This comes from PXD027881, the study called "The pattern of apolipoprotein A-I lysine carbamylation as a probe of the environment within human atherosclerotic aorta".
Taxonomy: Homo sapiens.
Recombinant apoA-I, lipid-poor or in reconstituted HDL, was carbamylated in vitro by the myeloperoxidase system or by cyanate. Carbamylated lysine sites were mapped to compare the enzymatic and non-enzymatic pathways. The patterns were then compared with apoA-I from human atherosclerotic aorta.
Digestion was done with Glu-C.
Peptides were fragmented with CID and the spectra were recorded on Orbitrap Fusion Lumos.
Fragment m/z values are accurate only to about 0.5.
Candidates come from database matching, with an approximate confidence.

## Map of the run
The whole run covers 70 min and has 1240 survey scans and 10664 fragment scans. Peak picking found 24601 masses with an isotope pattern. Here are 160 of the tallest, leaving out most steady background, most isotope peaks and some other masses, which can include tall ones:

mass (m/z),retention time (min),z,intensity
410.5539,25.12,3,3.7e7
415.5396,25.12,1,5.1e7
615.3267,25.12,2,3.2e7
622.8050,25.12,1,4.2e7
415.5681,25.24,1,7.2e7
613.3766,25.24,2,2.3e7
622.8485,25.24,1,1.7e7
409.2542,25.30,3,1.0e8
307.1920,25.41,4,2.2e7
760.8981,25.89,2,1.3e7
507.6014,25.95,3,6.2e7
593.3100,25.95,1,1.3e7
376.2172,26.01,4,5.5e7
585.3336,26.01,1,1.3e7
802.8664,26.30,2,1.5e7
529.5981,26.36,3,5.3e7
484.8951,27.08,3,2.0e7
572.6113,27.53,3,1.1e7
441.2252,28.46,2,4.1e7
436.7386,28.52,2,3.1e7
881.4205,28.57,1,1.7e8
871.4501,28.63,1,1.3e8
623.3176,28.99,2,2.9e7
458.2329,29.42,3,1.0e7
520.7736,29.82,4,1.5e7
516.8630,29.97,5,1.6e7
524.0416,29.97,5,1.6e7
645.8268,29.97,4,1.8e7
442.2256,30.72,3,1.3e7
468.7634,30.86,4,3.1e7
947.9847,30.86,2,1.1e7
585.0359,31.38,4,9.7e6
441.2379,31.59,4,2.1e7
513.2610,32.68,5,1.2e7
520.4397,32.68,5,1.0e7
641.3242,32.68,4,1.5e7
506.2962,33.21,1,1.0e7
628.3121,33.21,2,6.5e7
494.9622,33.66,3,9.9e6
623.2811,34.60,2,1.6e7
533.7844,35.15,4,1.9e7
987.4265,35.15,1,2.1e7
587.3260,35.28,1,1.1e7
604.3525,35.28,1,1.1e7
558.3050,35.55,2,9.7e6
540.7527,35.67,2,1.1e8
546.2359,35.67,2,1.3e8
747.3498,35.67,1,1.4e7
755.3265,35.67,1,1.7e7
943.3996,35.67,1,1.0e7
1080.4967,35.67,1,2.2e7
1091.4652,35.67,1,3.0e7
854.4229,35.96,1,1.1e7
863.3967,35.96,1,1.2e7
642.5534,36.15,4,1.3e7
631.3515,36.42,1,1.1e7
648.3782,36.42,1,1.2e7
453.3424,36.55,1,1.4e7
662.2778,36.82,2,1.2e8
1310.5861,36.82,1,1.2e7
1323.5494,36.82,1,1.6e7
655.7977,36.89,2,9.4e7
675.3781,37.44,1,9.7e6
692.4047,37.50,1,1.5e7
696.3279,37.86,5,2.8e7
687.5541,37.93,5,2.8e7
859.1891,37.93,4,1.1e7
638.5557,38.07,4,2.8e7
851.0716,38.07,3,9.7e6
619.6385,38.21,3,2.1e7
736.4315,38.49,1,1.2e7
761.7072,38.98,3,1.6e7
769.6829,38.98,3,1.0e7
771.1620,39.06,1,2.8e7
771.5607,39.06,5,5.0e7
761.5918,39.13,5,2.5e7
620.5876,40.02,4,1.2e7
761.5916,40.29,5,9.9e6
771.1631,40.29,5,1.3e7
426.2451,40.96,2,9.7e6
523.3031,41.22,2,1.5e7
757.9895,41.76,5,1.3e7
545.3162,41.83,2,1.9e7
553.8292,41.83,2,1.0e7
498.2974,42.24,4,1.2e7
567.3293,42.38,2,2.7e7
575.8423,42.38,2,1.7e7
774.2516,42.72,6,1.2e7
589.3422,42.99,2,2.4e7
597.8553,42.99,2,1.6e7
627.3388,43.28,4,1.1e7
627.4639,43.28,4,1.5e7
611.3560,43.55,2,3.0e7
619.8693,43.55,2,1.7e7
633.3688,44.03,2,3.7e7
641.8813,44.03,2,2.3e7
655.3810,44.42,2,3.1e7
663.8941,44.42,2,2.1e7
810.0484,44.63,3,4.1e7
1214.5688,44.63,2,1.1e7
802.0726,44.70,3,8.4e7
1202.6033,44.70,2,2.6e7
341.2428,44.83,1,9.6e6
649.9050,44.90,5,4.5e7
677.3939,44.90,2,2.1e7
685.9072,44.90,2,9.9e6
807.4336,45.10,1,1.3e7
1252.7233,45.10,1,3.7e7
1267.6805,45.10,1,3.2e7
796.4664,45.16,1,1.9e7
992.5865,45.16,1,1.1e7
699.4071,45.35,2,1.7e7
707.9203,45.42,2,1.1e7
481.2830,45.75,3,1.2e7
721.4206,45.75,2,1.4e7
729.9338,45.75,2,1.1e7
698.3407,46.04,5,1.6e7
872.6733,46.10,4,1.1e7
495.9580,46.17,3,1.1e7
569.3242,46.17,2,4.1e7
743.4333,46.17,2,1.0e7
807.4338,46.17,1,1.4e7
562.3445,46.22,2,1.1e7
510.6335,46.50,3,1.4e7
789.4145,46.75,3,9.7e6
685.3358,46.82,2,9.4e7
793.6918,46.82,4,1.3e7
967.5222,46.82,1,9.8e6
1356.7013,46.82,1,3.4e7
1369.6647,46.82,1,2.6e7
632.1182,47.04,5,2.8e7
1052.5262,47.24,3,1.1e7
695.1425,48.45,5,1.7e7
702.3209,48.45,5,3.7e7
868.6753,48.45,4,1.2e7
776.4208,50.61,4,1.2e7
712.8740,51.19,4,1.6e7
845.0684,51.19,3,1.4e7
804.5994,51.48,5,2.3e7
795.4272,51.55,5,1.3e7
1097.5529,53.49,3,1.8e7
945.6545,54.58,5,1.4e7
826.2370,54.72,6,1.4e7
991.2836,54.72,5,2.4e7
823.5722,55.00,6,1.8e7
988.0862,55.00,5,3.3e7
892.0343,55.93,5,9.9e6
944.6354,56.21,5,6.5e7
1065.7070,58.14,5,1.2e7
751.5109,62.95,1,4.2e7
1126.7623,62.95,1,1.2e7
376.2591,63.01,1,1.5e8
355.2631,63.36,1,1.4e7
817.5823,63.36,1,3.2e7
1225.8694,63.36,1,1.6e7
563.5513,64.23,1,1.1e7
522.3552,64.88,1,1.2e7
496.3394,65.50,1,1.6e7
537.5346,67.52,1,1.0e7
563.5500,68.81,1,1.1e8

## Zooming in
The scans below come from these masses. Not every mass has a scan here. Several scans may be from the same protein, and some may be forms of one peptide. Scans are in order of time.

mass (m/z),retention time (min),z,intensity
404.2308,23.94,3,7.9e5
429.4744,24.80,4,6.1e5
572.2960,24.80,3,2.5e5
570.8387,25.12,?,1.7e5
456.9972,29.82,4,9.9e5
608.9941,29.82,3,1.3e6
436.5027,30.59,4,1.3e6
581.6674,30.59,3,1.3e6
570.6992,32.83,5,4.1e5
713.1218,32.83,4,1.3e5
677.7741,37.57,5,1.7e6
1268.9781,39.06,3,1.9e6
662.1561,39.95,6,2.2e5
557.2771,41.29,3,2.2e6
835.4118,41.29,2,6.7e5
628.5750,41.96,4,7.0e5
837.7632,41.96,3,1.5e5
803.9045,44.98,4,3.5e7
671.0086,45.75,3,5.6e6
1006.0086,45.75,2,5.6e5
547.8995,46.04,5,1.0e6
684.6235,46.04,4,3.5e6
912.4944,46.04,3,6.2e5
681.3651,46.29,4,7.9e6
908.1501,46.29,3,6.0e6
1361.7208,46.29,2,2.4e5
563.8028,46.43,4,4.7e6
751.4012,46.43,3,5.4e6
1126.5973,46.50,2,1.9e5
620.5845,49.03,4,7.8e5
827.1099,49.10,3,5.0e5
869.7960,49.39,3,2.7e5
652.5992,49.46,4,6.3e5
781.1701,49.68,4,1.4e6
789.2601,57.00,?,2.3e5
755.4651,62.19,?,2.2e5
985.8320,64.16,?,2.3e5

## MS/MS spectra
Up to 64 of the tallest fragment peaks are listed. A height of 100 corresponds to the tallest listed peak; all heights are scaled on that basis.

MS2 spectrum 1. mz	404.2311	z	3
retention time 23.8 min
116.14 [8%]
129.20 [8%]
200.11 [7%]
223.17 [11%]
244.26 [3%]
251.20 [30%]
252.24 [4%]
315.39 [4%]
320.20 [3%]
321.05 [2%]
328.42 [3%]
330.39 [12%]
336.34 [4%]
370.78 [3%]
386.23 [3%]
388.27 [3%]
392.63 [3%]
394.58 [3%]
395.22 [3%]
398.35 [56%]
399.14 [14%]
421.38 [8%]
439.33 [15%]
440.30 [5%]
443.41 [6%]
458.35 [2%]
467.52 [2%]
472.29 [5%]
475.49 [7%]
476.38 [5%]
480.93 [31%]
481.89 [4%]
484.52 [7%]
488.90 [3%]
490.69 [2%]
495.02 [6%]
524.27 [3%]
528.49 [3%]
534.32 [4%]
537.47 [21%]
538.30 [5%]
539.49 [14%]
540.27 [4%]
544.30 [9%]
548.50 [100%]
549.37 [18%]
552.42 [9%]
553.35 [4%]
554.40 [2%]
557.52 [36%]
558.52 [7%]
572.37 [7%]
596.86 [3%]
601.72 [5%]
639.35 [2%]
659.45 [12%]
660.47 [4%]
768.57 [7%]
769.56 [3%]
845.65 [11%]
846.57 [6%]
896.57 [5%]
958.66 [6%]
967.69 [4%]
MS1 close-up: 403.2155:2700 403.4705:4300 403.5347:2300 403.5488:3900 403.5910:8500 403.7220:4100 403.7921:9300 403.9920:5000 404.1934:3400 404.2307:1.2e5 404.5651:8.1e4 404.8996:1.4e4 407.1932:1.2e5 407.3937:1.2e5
Proposed peptide: HLSTLSEKAKP
Probability correct: 99%
Peak assignments:
y1 116.14
a2 223.17
y2 244.26
b2 251.20
y6²⁺ 330.39
precursor-H2O³⁺ 398.35
b4-H2O 421.38
b4 439.33
b4 13C 440.30
y4 443.41
y9²⁺ 480.93
b9²⁺ 484.52
y10²⁺ 537.47
b10-H2O²⁺ 539.49
b10²⁺ 548.50
b5 552.42
b5 13C 553.35
y5 572.37
b6 639.35
y6 659.45
y6 13C 660.47
b7 768.57
b7 13C 769.56
b8 896.57
b9 967.69

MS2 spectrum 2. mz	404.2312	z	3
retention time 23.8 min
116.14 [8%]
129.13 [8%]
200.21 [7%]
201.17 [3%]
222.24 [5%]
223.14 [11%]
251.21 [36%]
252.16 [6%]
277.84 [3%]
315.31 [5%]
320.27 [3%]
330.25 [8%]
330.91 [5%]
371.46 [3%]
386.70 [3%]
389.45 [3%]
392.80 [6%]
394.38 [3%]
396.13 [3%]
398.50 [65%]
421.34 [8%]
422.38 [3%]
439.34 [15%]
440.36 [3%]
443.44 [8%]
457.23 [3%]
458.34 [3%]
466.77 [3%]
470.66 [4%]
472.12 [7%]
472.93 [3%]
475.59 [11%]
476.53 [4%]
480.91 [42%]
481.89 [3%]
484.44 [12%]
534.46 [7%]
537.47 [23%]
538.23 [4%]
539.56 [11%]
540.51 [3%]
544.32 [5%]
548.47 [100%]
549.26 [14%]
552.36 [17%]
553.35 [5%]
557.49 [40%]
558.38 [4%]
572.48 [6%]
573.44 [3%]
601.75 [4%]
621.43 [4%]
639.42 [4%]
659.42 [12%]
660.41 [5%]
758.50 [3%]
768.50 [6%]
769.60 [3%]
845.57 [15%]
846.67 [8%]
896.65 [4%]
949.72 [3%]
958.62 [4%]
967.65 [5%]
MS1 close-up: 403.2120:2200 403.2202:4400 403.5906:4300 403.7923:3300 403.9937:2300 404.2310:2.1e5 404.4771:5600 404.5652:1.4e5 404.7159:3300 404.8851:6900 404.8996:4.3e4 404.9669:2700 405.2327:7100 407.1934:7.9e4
The same precursor as scan 1 and at about the same time. The peaks in common include scan 1's b10²⁺, y1, y4, y5, y6, y6²⁺, y9²⁺ and y10²⁺.
Proposed peptide: HLSTLSEKAKP
Probability correct: 99%
Peak assignments:
y1 116.14
y4²⁺ 222.24
a2 223.14
b2 251.21
y3 315.31
y6²⁺ 330.25
precursor-H2O³⁺ 398.50
b4-H2O 421.34
b4-H2O 13C 422.38
b4 439.34
b4 13C 440.36
y4 443.44
b9-H2O²⁺ 475.59
y9²⁺ 480.91
b9²⁺ 484.44
y10²⁺ 537.47
b10-H2O²⁺ 539.56
b10²⁺ 548.47
b5 552.36
b5 13C 553.35
y5 572.48
y5 13C 573.44
b6-H2O 621.43
b6 639.42
y6 659.42
y6 13C 660.41
b7 768.50
b7 13C 769.60
b8 896.65
b9 967.65

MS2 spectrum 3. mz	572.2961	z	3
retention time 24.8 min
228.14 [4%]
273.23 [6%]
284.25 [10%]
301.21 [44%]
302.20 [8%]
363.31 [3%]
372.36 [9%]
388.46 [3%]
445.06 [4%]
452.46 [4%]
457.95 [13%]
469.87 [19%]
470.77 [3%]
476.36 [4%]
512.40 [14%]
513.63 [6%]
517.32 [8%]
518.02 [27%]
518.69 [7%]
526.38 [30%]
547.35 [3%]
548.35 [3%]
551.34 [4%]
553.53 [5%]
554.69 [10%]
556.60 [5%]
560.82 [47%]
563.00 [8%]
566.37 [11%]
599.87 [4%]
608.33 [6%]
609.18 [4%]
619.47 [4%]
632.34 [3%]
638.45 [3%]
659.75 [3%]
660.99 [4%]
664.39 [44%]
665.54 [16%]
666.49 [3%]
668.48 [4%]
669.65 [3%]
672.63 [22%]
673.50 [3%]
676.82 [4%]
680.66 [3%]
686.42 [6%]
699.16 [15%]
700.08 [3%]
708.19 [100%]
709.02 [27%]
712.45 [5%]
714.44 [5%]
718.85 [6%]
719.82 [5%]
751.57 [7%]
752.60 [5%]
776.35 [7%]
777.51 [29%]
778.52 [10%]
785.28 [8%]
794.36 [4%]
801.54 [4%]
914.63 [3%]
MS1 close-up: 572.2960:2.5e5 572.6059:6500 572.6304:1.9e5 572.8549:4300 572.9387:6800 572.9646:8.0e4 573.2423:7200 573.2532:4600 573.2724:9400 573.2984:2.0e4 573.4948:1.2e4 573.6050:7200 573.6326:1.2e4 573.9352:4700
Proposed peptide: YHAKATEHLSTLSEK
Probability correct: 99%
Peak assignments:
a2 273.23
b2 301.21
y3 363.31
b3 372.36
y8²⁺ 457.95
b8²⁺ 469.87
y4 476.36
b9²⁺ 526.38
b10-H2O²⁺ 560.82
precursor-H2O³⁺ 566.37
y11²⁺ 608.33
y6 664.39
y6 13C 665.54
y12²⁺ 672.63
y13-H2O²⁺ 699.16
y13²⁺ 708.19
y7 777.51
y7 13C 778.52
b7 801.54
y8 914.63

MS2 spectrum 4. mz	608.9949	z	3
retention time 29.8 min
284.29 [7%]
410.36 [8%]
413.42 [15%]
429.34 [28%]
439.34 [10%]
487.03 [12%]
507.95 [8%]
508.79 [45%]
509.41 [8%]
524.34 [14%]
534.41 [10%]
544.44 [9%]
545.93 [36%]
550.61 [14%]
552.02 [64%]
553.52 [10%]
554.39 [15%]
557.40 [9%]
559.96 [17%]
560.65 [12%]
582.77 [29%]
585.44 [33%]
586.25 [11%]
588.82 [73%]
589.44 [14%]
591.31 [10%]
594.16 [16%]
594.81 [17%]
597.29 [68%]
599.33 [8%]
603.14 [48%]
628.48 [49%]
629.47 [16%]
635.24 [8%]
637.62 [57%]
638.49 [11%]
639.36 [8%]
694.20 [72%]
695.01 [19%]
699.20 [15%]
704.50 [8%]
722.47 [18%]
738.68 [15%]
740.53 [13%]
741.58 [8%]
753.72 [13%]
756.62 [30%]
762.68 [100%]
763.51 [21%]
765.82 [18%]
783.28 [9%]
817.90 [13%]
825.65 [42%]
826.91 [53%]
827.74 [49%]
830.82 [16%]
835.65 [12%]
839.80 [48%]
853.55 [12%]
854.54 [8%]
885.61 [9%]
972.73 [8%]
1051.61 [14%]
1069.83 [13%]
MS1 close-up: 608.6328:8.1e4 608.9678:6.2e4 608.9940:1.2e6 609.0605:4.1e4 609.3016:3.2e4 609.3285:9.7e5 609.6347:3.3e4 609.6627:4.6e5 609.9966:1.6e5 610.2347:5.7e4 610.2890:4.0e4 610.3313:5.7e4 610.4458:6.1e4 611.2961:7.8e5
Proposed peptide: ATEHLSTLSEKAKPALE
Probability correct: 99%
Peak assignments:
b3-H2O 284.29
y4 429.34
b4 439.34
y9²⁺ 487.03
y14³⁺ 508.79
b5-H2O or y10-H2O²⁺ 534.41
y15³⁺ 552.02
y5 557.40
y11²⁺ 594.16
b11²⁺ 599.33
precursor-H2O³⁺ 603.14
y6 628.48
y6 13C 629.47
b12²⁺ 635.24
y12²⁺ 637.62
y13²⁺ 694.20
b13²⁺ 699.20
b7-H2O 722.47
b14-H2O²⁺ or y7-H2O 738.68
b7 740.53
y7 756.62
y14²⁺ 762.68
b15²⁺ 783.28
y15²⁺ 826.91
b16²⁺ 839.80
b8 853.55
b8 13C 854.54
y8 885.61
y9 972.73
b10-H2O 1051.61

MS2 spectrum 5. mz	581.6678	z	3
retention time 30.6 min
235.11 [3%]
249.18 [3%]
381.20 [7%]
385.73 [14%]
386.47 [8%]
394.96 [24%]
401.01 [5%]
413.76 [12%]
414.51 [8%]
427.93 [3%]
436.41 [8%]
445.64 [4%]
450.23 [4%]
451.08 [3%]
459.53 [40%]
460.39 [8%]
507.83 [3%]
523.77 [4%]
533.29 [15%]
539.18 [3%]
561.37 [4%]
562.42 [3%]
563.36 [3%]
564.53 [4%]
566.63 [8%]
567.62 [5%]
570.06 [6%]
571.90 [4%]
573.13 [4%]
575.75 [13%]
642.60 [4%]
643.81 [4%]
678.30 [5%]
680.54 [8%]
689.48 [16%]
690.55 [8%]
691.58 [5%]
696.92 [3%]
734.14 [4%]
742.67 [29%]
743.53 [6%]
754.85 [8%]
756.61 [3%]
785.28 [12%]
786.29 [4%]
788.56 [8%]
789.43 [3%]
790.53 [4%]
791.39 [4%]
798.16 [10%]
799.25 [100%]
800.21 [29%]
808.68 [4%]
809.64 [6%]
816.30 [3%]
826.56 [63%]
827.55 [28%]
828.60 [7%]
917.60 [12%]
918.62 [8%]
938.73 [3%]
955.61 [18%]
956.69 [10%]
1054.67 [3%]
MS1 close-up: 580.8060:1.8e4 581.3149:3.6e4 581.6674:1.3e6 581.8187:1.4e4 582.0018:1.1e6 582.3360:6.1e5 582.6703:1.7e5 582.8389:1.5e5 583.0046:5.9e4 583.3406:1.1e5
Proposed peptide: LYRQKVEPLRAELQ
Probability correct: 99%
Peak assignments:
a2 249.18
b6²⁺ or y10³⁺ 394.96
y7²⁺ 413.76
b7²⁺ 459.53
b8²⁺ 507.83
b13³⁺ or a4 533.29
b4 561.37
b9²⁺ 564.53
precursor-H2O³⁺ 575.75
b10²⁺ 642.60
b5 689.48
b5 13C 690.55
b12²⁺ 742.67
b6 788.56
b6 13C 789.43
b13²⁺ 799.25
y7 826.56
y7 13C 827.55
b7 917.60
b7 13C 918.62
y8 955.61
y8 13C 956.69
y9 1054.67

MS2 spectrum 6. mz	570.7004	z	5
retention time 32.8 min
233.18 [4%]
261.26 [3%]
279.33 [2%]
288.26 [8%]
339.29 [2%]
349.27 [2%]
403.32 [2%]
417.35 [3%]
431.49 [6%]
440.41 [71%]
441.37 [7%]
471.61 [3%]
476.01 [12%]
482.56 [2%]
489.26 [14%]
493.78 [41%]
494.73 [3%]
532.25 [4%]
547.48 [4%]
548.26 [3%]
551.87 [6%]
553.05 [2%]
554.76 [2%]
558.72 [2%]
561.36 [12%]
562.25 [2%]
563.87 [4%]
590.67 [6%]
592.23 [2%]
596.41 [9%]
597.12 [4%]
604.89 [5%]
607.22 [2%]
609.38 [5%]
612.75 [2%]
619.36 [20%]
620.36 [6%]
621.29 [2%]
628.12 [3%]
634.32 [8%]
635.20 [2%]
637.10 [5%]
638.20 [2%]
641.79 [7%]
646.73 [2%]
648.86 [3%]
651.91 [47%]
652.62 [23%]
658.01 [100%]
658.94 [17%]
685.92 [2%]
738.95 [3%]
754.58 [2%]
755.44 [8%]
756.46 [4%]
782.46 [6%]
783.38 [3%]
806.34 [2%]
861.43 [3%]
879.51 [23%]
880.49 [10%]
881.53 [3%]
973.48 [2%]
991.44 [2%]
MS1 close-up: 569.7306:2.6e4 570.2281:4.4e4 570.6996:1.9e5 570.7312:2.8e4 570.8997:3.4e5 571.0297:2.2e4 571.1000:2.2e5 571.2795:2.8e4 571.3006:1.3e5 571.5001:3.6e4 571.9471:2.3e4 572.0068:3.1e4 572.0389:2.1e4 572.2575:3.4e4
Proposed peptide: MRDRARAHVDALRTHLAPYSDELR
Probability correct: 90%
Peak assignments:
y2 or b2 288.26
b3 403.32
y3 417.35
y7²⁺ 440.41
y8²⁺ 476.01
y4 532.25
b10²⁺ 604.89
y5 619.36
y5 13C 620.36
b17³⁺ 658.01
y6 782.46
y6 13C 783.38
y7-H2O 861.43
y7 879.51
y7 13C 880.49

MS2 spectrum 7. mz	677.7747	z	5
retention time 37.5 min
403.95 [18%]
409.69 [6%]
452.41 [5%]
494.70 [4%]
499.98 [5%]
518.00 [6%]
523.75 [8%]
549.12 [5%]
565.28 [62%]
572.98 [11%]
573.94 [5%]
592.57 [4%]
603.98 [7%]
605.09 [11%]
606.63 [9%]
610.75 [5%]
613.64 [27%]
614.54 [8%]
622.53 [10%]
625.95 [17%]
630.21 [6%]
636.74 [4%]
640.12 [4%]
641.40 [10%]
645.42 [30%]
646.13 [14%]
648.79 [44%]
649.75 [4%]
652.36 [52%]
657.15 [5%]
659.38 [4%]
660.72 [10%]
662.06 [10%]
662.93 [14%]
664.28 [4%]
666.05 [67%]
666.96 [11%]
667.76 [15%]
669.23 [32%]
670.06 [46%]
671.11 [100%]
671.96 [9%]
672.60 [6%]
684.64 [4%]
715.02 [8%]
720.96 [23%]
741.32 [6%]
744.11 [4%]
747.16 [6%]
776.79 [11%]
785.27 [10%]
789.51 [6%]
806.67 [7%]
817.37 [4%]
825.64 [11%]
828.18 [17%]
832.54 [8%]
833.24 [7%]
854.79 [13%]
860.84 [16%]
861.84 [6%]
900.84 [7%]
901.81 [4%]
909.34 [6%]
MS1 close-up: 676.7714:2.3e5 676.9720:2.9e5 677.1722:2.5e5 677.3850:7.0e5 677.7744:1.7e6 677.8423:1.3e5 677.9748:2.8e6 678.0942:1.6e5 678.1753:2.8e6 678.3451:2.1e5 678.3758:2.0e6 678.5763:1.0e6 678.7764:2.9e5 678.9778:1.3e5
Proposed peptide: RARAHVDALRTHLAPYSDELRQRLAARLE
Probability correct: 80%
Could also be: other, 20%
Peak assignments:
b7²⁺ 403.95
y15³⁺ 606.63
y10²⁺ 613.64
b19³⁺ 720.96
b14²⁺ 785.27
y14²⁺ or y22³⁺ 860.84

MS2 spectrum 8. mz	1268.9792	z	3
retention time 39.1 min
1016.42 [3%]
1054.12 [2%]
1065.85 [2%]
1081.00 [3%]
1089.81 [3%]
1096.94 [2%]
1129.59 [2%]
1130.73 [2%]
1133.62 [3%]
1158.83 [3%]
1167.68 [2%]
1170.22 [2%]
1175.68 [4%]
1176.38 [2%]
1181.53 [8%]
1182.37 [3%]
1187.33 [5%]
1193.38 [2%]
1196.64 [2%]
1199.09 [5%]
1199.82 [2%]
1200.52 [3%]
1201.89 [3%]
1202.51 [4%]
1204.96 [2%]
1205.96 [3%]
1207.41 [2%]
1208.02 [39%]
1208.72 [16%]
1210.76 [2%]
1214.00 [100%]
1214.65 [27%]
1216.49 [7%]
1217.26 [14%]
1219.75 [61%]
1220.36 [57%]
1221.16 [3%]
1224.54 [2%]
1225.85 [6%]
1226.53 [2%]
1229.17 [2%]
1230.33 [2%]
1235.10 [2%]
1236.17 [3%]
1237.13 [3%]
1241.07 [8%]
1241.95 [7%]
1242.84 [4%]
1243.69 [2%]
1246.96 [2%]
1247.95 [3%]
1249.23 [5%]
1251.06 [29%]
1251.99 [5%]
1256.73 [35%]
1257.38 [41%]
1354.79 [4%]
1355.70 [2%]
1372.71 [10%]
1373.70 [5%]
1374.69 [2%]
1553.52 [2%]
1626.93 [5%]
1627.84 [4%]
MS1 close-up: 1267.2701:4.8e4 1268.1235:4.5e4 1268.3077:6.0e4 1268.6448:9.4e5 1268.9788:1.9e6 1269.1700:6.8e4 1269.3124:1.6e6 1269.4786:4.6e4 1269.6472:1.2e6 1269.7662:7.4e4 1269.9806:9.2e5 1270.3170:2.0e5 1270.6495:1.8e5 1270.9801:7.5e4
Proposed peptide: LQEKLSPLGEEMRDRARAHVDALRTHLAPYSDE via the M+1 peak
Probability correct: 85%
Could also be: other, 15%
Peak assignments:
b31³⁺ 1181.53
b32³⁺ 1219.75
b11 1224.54
y12 1372.71
y12 13C 1373.70
b14 1626.93
b14 13C 1627.84

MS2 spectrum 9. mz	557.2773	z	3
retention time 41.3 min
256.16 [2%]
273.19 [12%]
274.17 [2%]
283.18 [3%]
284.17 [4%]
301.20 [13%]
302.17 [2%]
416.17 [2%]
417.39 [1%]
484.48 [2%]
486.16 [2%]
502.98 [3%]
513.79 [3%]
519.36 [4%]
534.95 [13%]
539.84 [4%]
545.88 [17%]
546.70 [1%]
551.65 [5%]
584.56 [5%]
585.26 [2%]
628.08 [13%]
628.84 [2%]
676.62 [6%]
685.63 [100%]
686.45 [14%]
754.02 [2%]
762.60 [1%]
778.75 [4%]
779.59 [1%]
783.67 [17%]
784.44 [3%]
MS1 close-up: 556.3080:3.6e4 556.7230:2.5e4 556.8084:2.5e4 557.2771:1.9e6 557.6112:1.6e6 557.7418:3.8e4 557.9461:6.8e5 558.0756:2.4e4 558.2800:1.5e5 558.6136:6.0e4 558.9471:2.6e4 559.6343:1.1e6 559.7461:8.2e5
Proposed peptide: NWDSVTSTFSKLRE
Probability correct: 99%
Peak assignments:
a2 or y4²⁺ 273.19
b2-H2O 283.18
b2-NH3 284.17
b2 301.20
b3 416.17
y8²⁺ 484.48
y9²⁺ 534.95
y10²⁺ 584.56
b5-NH3 585.26
y11²⁺ 628.08
y12²⁺ 685.63

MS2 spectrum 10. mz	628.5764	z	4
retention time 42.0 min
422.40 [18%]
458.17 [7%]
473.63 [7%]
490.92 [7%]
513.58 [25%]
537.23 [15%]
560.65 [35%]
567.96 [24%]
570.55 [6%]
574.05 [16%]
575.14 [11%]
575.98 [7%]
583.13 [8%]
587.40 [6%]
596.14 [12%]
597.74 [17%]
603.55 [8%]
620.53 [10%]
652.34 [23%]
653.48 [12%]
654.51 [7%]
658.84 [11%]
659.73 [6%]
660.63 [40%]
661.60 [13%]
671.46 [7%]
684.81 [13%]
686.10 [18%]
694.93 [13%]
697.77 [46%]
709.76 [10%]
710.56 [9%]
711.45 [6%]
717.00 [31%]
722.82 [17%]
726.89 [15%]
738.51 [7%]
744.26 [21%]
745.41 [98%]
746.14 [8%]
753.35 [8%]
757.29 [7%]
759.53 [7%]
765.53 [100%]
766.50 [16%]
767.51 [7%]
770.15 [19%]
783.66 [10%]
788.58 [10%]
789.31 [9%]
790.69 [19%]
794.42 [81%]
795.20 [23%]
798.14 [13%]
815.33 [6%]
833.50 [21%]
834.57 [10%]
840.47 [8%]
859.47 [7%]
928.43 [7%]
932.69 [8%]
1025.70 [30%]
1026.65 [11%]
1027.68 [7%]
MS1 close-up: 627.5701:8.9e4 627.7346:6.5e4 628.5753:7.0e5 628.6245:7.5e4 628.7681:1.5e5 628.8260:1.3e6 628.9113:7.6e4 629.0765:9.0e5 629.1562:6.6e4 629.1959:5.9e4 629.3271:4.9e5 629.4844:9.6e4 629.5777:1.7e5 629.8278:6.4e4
Proposed peptide: MSKDLEEVKAKVQPYLDDFQK
Probability correct: 99%
Peak assignments:
y3 422.40
y8²⁺ 513.58
y4 537.23
y14³⁺ 560.65
y5 652.34
y5 13C 653.48
b18³⁺ 697.77
b13²⁺ 744.26
y6 765.53
y6 13C 766.50
y13²⁺ 790.69
y20³⁺ 794.42
b7 833.50
b7 13C 834.57
y7 928.43
b8 932.69
y8 or y17²⁺ 1025.70

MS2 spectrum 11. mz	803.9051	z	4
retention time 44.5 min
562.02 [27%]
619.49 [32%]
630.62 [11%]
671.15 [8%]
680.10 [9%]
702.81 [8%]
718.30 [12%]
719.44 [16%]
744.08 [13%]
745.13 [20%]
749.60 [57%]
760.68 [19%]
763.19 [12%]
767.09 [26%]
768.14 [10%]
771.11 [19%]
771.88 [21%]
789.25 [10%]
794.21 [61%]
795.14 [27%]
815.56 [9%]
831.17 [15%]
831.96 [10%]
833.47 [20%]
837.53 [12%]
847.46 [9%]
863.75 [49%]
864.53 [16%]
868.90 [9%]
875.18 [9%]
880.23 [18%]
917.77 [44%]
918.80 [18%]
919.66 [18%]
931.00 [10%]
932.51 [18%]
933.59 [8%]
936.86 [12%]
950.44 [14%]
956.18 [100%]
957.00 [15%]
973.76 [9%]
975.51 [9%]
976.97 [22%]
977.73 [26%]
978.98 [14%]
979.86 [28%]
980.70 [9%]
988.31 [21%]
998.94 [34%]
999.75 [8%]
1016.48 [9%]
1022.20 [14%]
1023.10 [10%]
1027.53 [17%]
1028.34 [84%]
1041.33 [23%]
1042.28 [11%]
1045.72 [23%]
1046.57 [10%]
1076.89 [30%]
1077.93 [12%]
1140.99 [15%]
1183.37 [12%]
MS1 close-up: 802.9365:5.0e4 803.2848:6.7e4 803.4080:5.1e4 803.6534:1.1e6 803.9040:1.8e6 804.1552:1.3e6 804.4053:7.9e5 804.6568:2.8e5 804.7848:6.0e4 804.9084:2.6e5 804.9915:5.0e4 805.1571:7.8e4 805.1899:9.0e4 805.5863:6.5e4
Proposed peptide: MSKDLEEVKAKVQPYLDDFQKKWQEE via the M+1 peak
Probability correct: 99%
Peak assignments:
y9²⁺ 619.49
b12²⁺ 680.10
y5 719.44
b13²⁺ 744.08
y19³⁺ 794.21
b7 833.47
y6 847.46
y13²⁺ 863.75
y22³⁺ 917.77
b8 932.51
b8 13C 933.59
y23³⁺ 956.18
y7 975.51
y15²⁺ 976.97
b17²⁺ 988.31
y24³⁺ 998.94
y16²⁺ 1041.33
b18²⁺ 1045.72
y17²⁺ 1076.89
b20²⁺ 1183.37

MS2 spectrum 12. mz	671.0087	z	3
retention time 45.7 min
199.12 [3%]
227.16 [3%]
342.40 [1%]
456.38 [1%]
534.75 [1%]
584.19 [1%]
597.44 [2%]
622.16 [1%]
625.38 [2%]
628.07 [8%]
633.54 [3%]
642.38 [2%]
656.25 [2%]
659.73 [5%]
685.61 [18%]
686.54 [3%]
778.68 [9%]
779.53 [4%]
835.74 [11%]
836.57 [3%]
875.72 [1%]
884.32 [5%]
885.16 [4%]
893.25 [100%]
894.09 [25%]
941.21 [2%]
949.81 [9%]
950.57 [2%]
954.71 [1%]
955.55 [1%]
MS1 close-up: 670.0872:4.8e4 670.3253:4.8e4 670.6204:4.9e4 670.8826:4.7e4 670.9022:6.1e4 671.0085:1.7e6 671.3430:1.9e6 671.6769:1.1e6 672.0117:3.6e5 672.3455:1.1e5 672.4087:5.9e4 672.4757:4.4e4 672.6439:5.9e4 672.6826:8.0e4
Compared with scan 9, this peptide measures about 341.19 Da heavier. Shared peaks include that scan's y11²⁺ and y12²⁺. Shifted by that mass: that scan's b2 to 642.38 (b5 here).
Proposed peptide: LLDNWDSVTSTFSKLRE
Probability correct: 99%
Peak assignments:
a2 199.12
b2 227.16
y11²⁺ 628.07
y16³⁺ 633.54
b5 642.38
y12²⁺ 685.61
y13²⁺ 778.68
y14²⁺ 835.74
y15²⁺ 893.25
y16²⁺ 949.81

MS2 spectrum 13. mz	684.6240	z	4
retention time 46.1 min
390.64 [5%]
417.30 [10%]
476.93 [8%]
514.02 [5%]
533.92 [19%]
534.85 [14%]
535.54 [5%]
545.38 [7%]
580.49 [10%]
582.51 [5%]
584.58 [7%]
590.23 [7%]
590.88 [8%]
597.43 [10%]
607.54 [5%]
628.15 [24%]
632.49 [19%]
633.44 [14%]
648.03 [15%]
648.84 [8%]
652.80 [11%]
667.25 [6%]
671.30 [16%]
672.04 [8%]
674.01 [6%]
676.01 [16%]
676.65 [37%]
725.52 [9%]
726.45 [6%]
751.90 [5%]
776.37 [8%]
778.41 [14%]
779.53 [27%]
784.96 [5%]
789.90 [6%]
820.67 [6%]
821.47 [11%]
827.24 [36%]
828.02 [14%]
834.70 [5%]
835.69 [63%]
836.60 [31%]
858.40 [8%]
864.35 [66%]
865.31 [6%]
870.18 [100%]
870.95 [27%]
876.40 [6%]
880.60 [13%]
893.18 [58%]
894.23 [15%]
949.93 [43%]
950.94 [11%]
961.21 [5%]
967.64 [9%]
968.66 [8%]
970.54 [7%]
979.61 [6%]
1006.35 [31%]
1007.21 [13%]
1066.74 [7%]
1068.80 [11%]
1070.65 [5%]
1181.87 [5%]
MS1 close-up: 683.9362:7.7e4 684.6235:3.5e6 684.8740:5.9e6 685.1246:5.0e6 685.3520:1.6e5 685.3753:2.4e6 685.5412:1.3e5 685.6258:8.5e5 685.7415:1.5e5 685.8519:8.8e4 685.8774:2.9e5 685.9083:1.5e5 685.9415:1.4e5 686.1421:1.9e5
Compared with scan 12, the neutral mass is about 724.46 Da heavier. Recurring here: that scan's y11²⁺, y13²⁺, y14²⁺, y15²⁺ and y16²⁺.
Proposed peptide: KQLNLKLLDNWDSVTSTFSKLRE
Probability correct: 99%
Peak assignments:
y3 417.30
b9²⁺ 533.92
y4 545.38
b5-NH3 580.49
b5 597.43
y11²⁺ 628.15
y5 632.49
y17³⁺ 671.30
y12-H2O²⁺ 676.65
b6 725.52
b6 13C 726.45
y13²⁺ 778.41
y6 779.53
b13²⁺ 784.96
b7-H2O 820.67
y21³⁺ 827.24
b14²⁺ 834.70
y14²⁺ 835.69
y22³⁺ 870.18
y7 880.60
y15²⁺ 893.18
y16²⁺ 949.93
y8 967.64
y17²⁺ 1006.35
b9 1066.74
y9 1068.80

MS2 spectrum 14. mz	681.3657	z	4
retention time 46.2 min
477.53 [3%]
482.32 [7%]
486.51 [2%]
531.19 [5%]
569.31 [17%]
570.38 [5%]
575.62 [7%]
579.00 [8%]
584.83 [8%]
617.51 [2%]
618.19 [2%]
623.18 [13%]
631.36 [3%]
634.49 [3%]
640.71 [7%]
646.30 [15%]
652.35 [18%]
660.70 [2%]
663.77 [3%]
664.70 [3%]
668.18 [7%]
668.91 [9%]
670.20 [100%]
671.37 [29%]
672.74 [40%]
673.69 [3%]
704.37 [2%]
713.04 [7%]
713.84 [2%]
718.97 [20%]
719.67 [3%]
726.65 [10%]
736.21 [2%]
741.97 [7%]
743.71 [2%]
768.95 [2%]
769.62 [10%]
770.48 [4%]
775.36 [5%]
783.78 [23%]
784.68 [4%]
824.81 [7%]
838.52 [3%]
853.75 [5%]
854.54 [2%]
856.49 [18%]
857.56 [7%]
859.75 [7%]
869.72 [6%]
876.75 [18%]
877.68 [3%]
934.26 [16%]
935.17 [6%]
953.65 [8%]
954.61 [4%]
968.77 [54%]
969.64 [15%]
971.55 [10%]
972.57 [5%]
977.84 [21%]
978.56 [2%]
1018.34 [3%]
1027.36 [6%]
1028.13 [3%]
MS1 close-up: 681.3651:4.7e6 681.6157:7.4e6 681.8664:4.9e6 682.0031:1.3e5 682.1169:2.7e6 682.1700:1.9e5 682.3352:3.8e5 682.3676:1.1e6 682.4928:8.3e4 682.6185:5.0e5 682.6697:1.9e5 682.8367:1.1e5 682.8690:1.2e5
Proposed peptide: GSALGKQLNLKLLDNWDSVTSTFSK
Probability correct: 90%
Peak assignments:
y4 482.32
y5 569.31
y5 13C 570.38
b16³⁺ 584.83
b17³⁺ 623.18
y6-H2O or b18³⁺ 652.35
b13²⁺ 668.91
y6 670.20
y6 13C 671.37
b20³⁺ 718.97
b14²⁺ 726.65
b15²⁺ 783.78
y8 856.49
y8 13C 857.56
b16²⁺ 876.75
b17²⁺ 934.26
b18-H2O²⁺ 968.77
y9 971.55
y9 13C 972.57
b18²⁺ 977.84

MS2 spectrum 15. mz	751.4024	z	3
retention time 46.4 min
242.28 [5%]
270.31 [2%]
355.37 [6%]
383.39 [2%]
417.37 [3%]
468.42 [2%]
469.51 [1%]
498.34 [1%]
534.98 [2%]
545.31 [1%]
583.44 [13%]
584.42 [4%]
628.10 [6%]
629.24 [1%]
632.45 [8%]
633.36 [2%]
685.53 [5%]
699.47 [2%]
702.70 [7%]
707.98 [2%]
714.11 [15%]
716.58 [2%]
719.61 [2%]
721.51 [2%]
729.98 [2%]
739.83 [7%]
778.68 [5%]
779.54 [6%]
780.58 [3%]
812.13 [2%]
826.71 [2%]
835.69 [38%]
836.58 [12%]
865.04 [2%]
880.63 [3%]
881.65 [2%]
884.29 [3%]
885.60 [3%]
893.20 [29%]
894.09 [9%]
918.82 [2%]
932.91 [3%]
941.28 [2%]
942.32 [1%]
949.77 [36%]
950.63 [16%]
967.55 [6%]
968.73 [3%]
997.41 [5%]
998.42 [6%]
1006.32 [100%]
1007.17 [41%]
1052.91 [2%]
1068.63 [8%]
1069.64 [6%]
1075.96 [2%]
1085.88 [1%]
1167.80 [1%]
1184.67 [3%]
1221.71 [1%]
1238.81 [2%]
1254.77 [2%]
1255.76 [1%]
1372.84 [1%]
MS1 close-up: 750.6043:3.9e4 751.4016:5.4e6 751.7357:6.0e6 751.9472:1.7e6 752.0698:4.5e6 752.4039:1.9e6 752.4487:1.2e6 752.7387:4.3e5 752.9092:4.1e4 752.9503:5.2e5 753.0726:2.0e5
Compared with scan 12, this peptide measures about 241.18 Da heavier. Shared peaks include scan 12's y11²⁺, y12²⁺, y13²⁺, y14²⁺, y15²⁺ and y16²⁺. Moved by the same mass, divided by the ion's charge: that scan's b2 to 468.42 (b4 here), y16³⁺ to 714.11 (y18³⁺ here).
Proposed peptide: LKLLDNWDSVTSTFSKLRE
Probability correct: 99%
Peak assignments:
b2 242.28
b3 355.37
y3 417.37
b4 468.42
b5 583.44
y11²⁺ 628.10
y5 632.45
y5 13C 633.36
y12²⁺ 685.53
y18³⁺ 714.11
y13²⁺ 778.68
y6 779.54
y6 13C 780.58
y14²⁺ 835.69
y7 880.63
y7 13C 881.65
y15²⁺ 893.20
y16²⁺ 949.77
y8 967.55
y8 13C 968.73
y17²⁺ 1006.32
y9 1068.63
y9 13C 1069.64
b10 1184.67
y11 1254.77
y11 13C 1255.76
b12 1372.84

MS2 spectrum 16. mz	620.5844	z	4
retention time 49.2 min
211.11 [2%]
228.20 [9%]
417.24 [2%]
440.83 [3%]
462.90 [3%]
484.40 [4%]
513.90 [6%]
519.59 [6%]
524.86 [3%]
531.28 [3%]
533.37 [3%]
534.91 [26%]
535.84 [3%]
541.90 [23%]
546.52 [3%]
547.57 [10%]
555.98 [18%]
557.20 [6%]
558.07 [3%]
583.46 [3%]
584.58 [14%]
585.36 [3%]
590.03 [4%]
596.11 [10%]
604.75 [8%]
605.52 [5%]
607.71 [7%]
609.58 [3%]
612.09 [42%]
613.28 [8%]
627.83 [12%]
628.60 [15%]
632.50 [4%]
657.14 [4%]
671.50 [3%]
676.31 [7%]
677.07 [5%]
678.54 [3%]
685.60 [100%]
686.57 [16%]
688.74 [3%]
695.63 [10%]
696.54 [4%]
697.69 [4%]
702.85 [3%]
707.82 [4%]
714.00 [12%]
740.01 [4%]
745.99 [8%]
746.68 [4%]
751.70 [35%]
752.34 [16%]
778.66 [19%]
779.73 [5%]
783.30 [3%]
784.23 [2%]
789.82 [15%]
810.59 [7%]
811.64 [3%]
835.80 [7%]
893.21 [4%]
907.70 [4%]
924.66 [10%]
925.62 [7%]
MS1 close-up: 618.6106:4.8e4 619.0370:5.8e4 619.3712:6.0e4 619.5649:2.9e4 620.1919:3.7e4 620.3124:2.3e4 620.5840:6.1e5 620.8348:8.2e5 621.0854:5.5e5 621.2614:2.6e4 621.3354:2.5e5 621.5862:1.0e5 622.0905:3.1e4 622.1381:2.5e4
Compared with scan 15, this peptide measures about 227.12 Da heavier. Recurring here: that scan's y3, y5, y12²⁺, y13²⁺, y15²⁺ and y18³⁺. Moved by the same mass: scan 15's b4 to 695.63 (b6 here), b5 to 810.59 (b7 here).
Proposed peptide: LNLKLLDNWDSVTSTFSKLRE
Probability correct: 99%
Peak assignments:
b2 228.20
y3 417.24
y9²⁺ 534.91
b9²⁺ 555.98
y10²⁺ 584.58
y15³⁺ 596.11
b10-H2O²⁺ or b10-NH3²⁺ 604.75
y5 632.50
b6-NH3 678.54
y12²⁺ 685.60
b6 695.63
b6 13C 696.54
y18³⁺ 714.00
y19³⁺ 751.70
y13²⁺ 778.66
y20³⁺ 789.82
b7 810.59
b7 13C 811.64
y15²⁺ 893.21
b8 or b16²⁺ 924.66

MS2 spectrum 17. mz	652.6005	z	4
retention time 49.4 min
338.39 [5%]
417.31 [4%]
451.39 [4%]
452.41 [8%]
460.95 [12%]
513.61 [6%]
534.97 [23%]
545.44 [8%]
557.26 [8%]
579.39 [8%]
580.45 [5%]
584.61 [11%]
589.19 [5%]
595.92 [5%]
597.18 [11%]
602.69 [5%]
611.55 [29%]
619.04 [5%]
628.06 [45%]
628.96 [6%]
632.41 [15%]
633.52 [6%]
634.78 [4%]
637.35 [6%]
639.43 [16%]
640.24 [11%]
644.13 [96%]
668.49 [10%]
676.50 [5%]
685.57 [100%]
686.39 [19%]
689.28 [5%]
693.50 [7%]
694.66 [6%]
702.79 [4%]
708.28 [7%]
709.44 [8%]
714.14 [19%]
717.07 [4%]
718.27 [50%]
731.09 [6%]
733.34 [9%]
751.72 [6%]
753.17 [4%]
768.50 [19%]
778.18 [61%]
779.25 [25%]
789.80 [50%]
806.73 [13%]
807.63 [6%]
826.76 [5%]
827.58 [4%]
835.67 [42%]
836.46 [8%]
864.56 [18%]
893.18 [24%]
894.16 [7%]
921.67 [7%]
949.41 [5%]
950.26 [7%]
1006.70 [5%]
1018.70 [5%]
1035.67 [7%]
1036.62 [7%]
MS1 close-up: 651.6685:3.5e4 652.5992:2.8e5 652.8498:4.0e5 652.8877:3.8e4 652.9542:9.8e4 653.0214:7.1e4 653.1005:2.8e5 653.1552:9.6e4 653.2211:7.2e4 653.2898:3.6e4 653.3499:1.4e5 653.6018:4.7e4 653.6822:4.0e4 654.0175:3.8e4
Relative to scan 16, this peptide measures about 128.06 Da heavier. Shared peaks include scan 16's y5, y9²⁺, y12²⁺, y13²⁺, y15²⁺ and y20³⁺.
Proposed peptide: QLNLKLLDNWDSVTSTFSKLRE
Probability correct: 99%
Peak assignments:
y9²⁺ 534.97
b5 597.18
y11²⁺ 628.06
y5 632.41
y5 13C 633.52
b11-H2O²⁺ 668.49
y12²⁺ 685.57
y13²⁺ 778.18
y20³⁺ 789.80
y14²⁺ 835.67
b15²⁺ 864.56
y15²⁺ 893.18

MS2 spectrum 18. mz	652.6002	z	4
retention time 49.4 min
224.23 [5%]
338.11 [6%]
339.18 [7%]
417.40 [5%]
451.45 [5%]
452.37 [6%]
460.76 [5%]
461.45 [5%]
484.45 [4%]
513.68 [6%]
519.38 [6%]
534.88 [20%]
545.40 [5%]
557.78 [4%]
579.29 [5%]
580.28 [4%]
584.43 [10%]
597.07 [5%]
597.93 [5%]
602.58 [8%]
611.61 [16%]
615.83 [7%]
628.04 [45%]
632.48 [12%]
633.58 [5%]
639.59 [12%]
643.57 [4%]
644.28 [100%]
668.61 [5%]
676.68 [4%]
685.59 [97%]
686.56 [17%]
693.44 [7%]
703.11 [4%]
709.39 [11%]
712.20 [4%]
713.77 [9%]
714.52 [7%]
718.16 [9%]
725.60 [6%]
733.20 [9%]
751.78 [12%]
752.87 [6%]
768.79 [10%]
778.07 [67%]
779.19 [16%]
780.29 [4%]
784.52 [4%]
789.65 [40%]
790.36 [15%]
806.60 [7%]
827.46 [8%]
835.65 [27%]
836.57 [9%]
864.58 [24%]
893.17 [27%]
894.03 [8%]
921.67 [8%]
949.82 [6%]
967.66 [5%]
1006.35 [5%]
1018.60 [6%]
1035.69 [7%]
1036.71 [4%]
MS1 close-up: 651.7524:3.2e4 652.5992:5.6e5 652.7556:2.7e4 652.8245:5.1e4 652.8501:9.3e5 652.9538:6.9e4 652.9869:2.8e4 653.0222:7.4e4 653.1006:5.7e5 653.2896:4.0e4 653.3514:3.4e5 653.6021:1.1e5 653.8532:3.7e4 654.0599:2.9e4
The same precursor as scan 17 and at about the same time. Recurring here: scan 17's y5, y9²⁺, y11²⁺, y12²⁺, y13²⁺, y14²⁺, y15²⁺ and y20³⁺.
Proposed peptide: QLNLKLLDNWDSVTSTFSKLRE
Probability correct: 99%
Peak assignments:
b2-H2O 224.23
b3-NH3 339.18
y3 417.40
y9²⁺ 534.88
y4 545.40
y10²⁺ 584.43
y11²⁺ 628.04
y5 632.48
y5 13C 633.58
y12²⁺ 685.59
b6-NH3 693.44
y18³⁺ 713.77
y19³⁺ 751.78
b20³⁺ 768.79
y13²⁺ 778.07
y20³⁺ 789.65
b7-NH3 806.60
y14²⁺ 835.65
b15²⁺ 864.58
y15²⁺ 893.17
y8 967.66

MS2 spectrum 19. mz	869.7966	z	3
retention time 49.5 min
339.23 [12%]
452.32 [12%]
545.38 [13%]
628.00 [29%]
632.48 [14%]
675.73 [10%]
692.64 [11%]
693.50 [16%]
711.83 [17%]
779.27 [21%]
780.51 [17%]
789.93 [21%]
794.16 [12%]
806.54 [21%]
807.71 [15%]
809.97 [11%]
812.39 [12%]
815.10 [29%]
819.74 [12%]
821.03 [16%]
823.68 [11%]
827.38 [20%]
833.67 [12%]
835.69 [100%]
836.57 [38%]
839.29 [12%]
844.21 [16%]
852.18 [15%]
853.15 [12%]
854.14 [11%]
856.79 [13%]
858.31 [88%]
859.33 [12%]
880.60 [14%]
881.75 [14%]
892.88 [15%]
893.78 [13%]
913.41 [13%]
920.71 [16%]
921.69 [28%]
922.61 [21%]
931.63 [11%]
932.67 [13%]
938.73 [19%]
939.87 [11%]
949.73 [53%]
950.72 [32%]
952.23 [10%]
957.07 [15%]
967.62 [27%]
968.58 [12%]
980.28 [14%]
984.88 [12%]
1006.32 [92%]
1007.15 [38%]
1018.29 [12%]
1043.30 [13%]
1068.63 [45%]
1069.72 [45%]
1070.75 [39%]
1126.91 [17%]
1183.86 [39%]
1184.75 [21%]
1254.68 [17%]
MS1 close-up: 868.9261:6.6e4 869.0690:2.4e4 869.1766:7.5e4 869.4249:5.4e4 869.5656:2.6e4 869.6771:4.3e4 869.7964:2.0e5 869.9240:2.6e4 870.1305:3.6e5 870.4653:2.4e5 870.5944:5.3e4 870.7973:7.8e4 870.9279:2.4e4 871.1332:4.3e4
Same neutral mass as scan 18, at another charge and at about the same time. Shared peaks include that scan's y4, y5, y8, y11²⁺, y14²⁺ and y15²⁺.
Proposed peptide: QLNLKLLDNWDSVTSTFSKLRE
Probability correct: 99%
Peak assignments:
b3-NH3 339.23
b4-NH3 452.32
y4 545.38
y11²⁺ 628.00
y5 632.48
b6-NH3 693.50
b7-NH3 806.54
b14²⁺ or b21³⁺ 821.03
b7 823.68
y14²⁺ 835.69
y7 880.60
y15²⁺ 892.88
b8 938.73
b8 13C 939.87
y16²⁺ 949.73
y8 967.62
y8 13C 968.58
y17²⁺ 1006.32
y9 1068.63
y19²⁺ 1126.91
y20²⁺ 1183.86
y11 1254.68

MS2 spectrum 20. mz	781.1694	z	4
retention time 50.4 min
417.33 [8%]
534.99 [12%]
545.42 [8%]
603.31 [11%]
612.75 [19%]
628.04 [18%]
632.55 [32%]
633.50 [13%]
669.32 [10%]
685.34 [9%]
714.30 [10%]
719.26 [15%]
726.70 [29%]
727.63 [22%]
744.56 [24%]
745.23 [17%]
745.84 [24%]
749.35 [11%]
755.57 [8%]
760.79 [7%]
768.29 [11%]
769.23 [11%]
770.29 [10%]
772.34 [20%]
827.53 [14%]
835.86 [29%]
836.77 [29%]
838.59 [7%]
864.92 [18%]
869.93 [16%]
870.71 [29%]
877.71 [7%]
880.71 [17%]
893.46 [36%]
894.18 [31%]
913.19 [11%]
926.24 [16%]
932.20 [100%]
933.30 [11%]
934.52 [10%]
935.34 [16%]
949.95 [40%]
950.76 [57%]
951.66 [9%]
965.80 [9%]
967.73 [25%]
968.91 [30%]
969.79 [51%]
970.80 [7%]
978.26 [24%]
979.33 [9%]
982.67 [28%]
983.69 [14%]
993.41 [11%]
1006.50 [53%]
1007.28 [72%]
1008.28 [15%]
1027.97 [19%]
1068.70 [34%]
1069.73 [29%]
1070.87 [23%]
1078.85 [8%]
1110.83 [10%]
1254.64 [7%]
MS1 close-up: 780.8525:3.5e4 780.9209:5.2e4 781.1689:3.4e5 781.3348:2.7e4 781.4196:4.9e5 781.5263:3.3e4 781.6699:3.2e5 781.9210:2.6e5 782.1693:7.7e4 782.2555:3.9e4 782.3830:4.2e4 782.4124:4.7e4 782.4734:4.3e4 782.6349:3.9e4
Compared with scan 13, the neutral mass is about 386.18 Da heavier. Shared peaks include scan 13's y4, y5, y7, y8, y9, y15²⁺, y16²⁺ and y17²⁺. Moved by the same mass, divided by the ion's charge: that scan's b9²⁺ to 726.70 (b14²⁺ here), b13²⁺ to 978.26 (b18²⁺ here), b14²⁺ to 1027.97 (b19²⁺ here).
Proposed peptide: GSALGKQLNLKLLDN[Deamidated]WDSVTSTFSKLRE
Probability correct: 90%
Peak assignments:
y3 417.33
y9²⁺ 534.99
y4 545.42
b12²⁺ 612.75
y5 632.55
y5 13C 633.50
b13²⁺ 669.32
b14²⁺ 726.70
b8 755.57
y7 880.71
y15²⁺ 893.46
y23³⁺ 913.19
y24³⁺ 932.20
y16²⁺ 949.95
y8 967.73
b18²⁺ 978.26
b10 982.67
b10 13C 983.69
y17²⁺ 1006.50
b19²⁺ 1027.97
y9 1068.70
y9 13C 1069.73
b11 1110.83
y11 1254.64

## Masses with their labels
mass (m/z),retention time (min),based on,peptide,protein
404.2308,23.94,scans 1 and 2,HLSTLSEKAKP,APOA1
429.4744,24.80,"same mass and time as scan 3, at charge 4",YHAKATEHLSTLSEK,APOA1
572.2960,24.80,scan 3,YHAKATEHLSTLSEK,APOA1
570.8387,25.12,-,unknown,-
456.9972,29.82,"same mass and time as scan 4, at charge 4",ATEHLSTLSEKAKPALE,APOA1
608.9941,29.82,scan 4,ATEHLSTLSEKAKPALE,APOA1
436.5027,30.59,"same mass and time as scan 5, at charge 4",LYRQKVEPLRAELQ,APOA1
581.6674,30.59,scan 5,LYRQKVEPLRAELQ,APOA1
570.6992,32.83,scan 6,MRDRARAHVDALRTHLAPYSDELR,APOA1
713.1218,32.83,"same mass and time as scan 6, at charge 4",MRDRARAHVDALRTHLAPYSDELR,APOA1
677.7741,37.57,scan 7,RARAHVDALRTHLAPYSDELRQRLAARLE (uncertain),"APOA1, if the peptide is right"
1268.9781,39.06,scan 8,LQEKLSPLGEEMRDRARAHVDALRTHLAPYSDE via the M+1 peak,APOA1
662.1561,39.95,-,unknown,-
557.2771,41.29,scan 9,NWDSVTSTFSKLRE,APOA1
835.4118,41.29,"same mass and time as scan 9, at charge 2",NWDSVTSTFSKLRE,APOA1
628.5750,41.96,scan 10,MSKDLEEVKAKVQPYLDDFQK,APOA1
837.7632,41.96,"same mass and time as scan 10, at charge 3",MSKDLEEVKAKVQPYLDDFQK,APOA1
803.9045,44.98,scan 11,MSKDLEEVKAKVQPYLDDFQKKWQEE via the M+1 peak,APOA1
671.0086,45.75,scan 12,LLDNWDSVTSTFSKLRE,APOA1
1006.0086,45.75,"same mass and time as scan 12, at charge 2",LLDNWDSVTSTFSKLRE,APOA1
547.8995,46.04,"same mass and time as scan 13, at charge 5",KQLNLKLLDNWDSVTSTFSKLRE,APOA1
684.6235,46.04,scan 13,KQLNLKLLDNWDSVTSTFSKLRE,APOA1
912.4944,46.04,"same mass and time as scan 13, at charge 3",KQLNLKLLDNWDSVTSTFSKLRE,APOA1
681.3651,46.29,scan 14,GSALGKQLNLKLLDNWDSVTSTFSK,APOA1
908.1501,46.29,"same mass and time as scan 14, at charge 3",GSALGKQLNLKLLDNWDSVTSTFSK,APOA1
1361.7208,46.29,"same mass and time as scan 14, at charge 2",GSALGKQLNLKLLDNWDSVTSTFSK,APOA1
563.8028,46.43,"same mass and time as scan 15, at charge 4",LKLLDNWDSVTSTFSKLRE,APOA1
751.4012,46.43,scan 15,LKLLDNWDSVTSTFSKLRE,APOA1
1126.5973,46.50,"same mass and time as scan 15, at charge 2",LKLLDNWDSVTSTFSKLRE,APOA1
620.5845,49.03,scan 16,LNLKLLDNWDSVTSTFSKLRE,APOA1
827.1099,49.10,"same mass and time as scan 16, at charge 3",LNLKLLDNWDSVTSTFSKLRE,APOA1
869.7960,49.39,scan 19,QLNLKLLDNWDSVTSTFSKLRE,APOA1
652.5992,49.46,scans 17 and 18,QLNLKLLDNWDSVTSTFSKLRE,APOA1
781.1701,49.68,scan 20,GSALGKQLNLKLLDN[Deamidated]WDSVTSTFSKLRE,APOA1
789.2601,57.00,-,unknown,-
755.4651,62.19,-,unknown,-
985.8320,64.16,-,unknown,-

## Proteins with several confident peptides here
- Scans 1, 2, 3, 4, 5, 6, 8, 9, 10, 11, 12, 13, 14, 15, 16, 17, 18, 19 and 20: 16 peptides of Apolipoprotein A-I (APOA1, P02647). These scans cover residues 59-86, 110-135, 138-151, 161-195 and 216-236 of its 267 residues. Scan 7 may belong here too.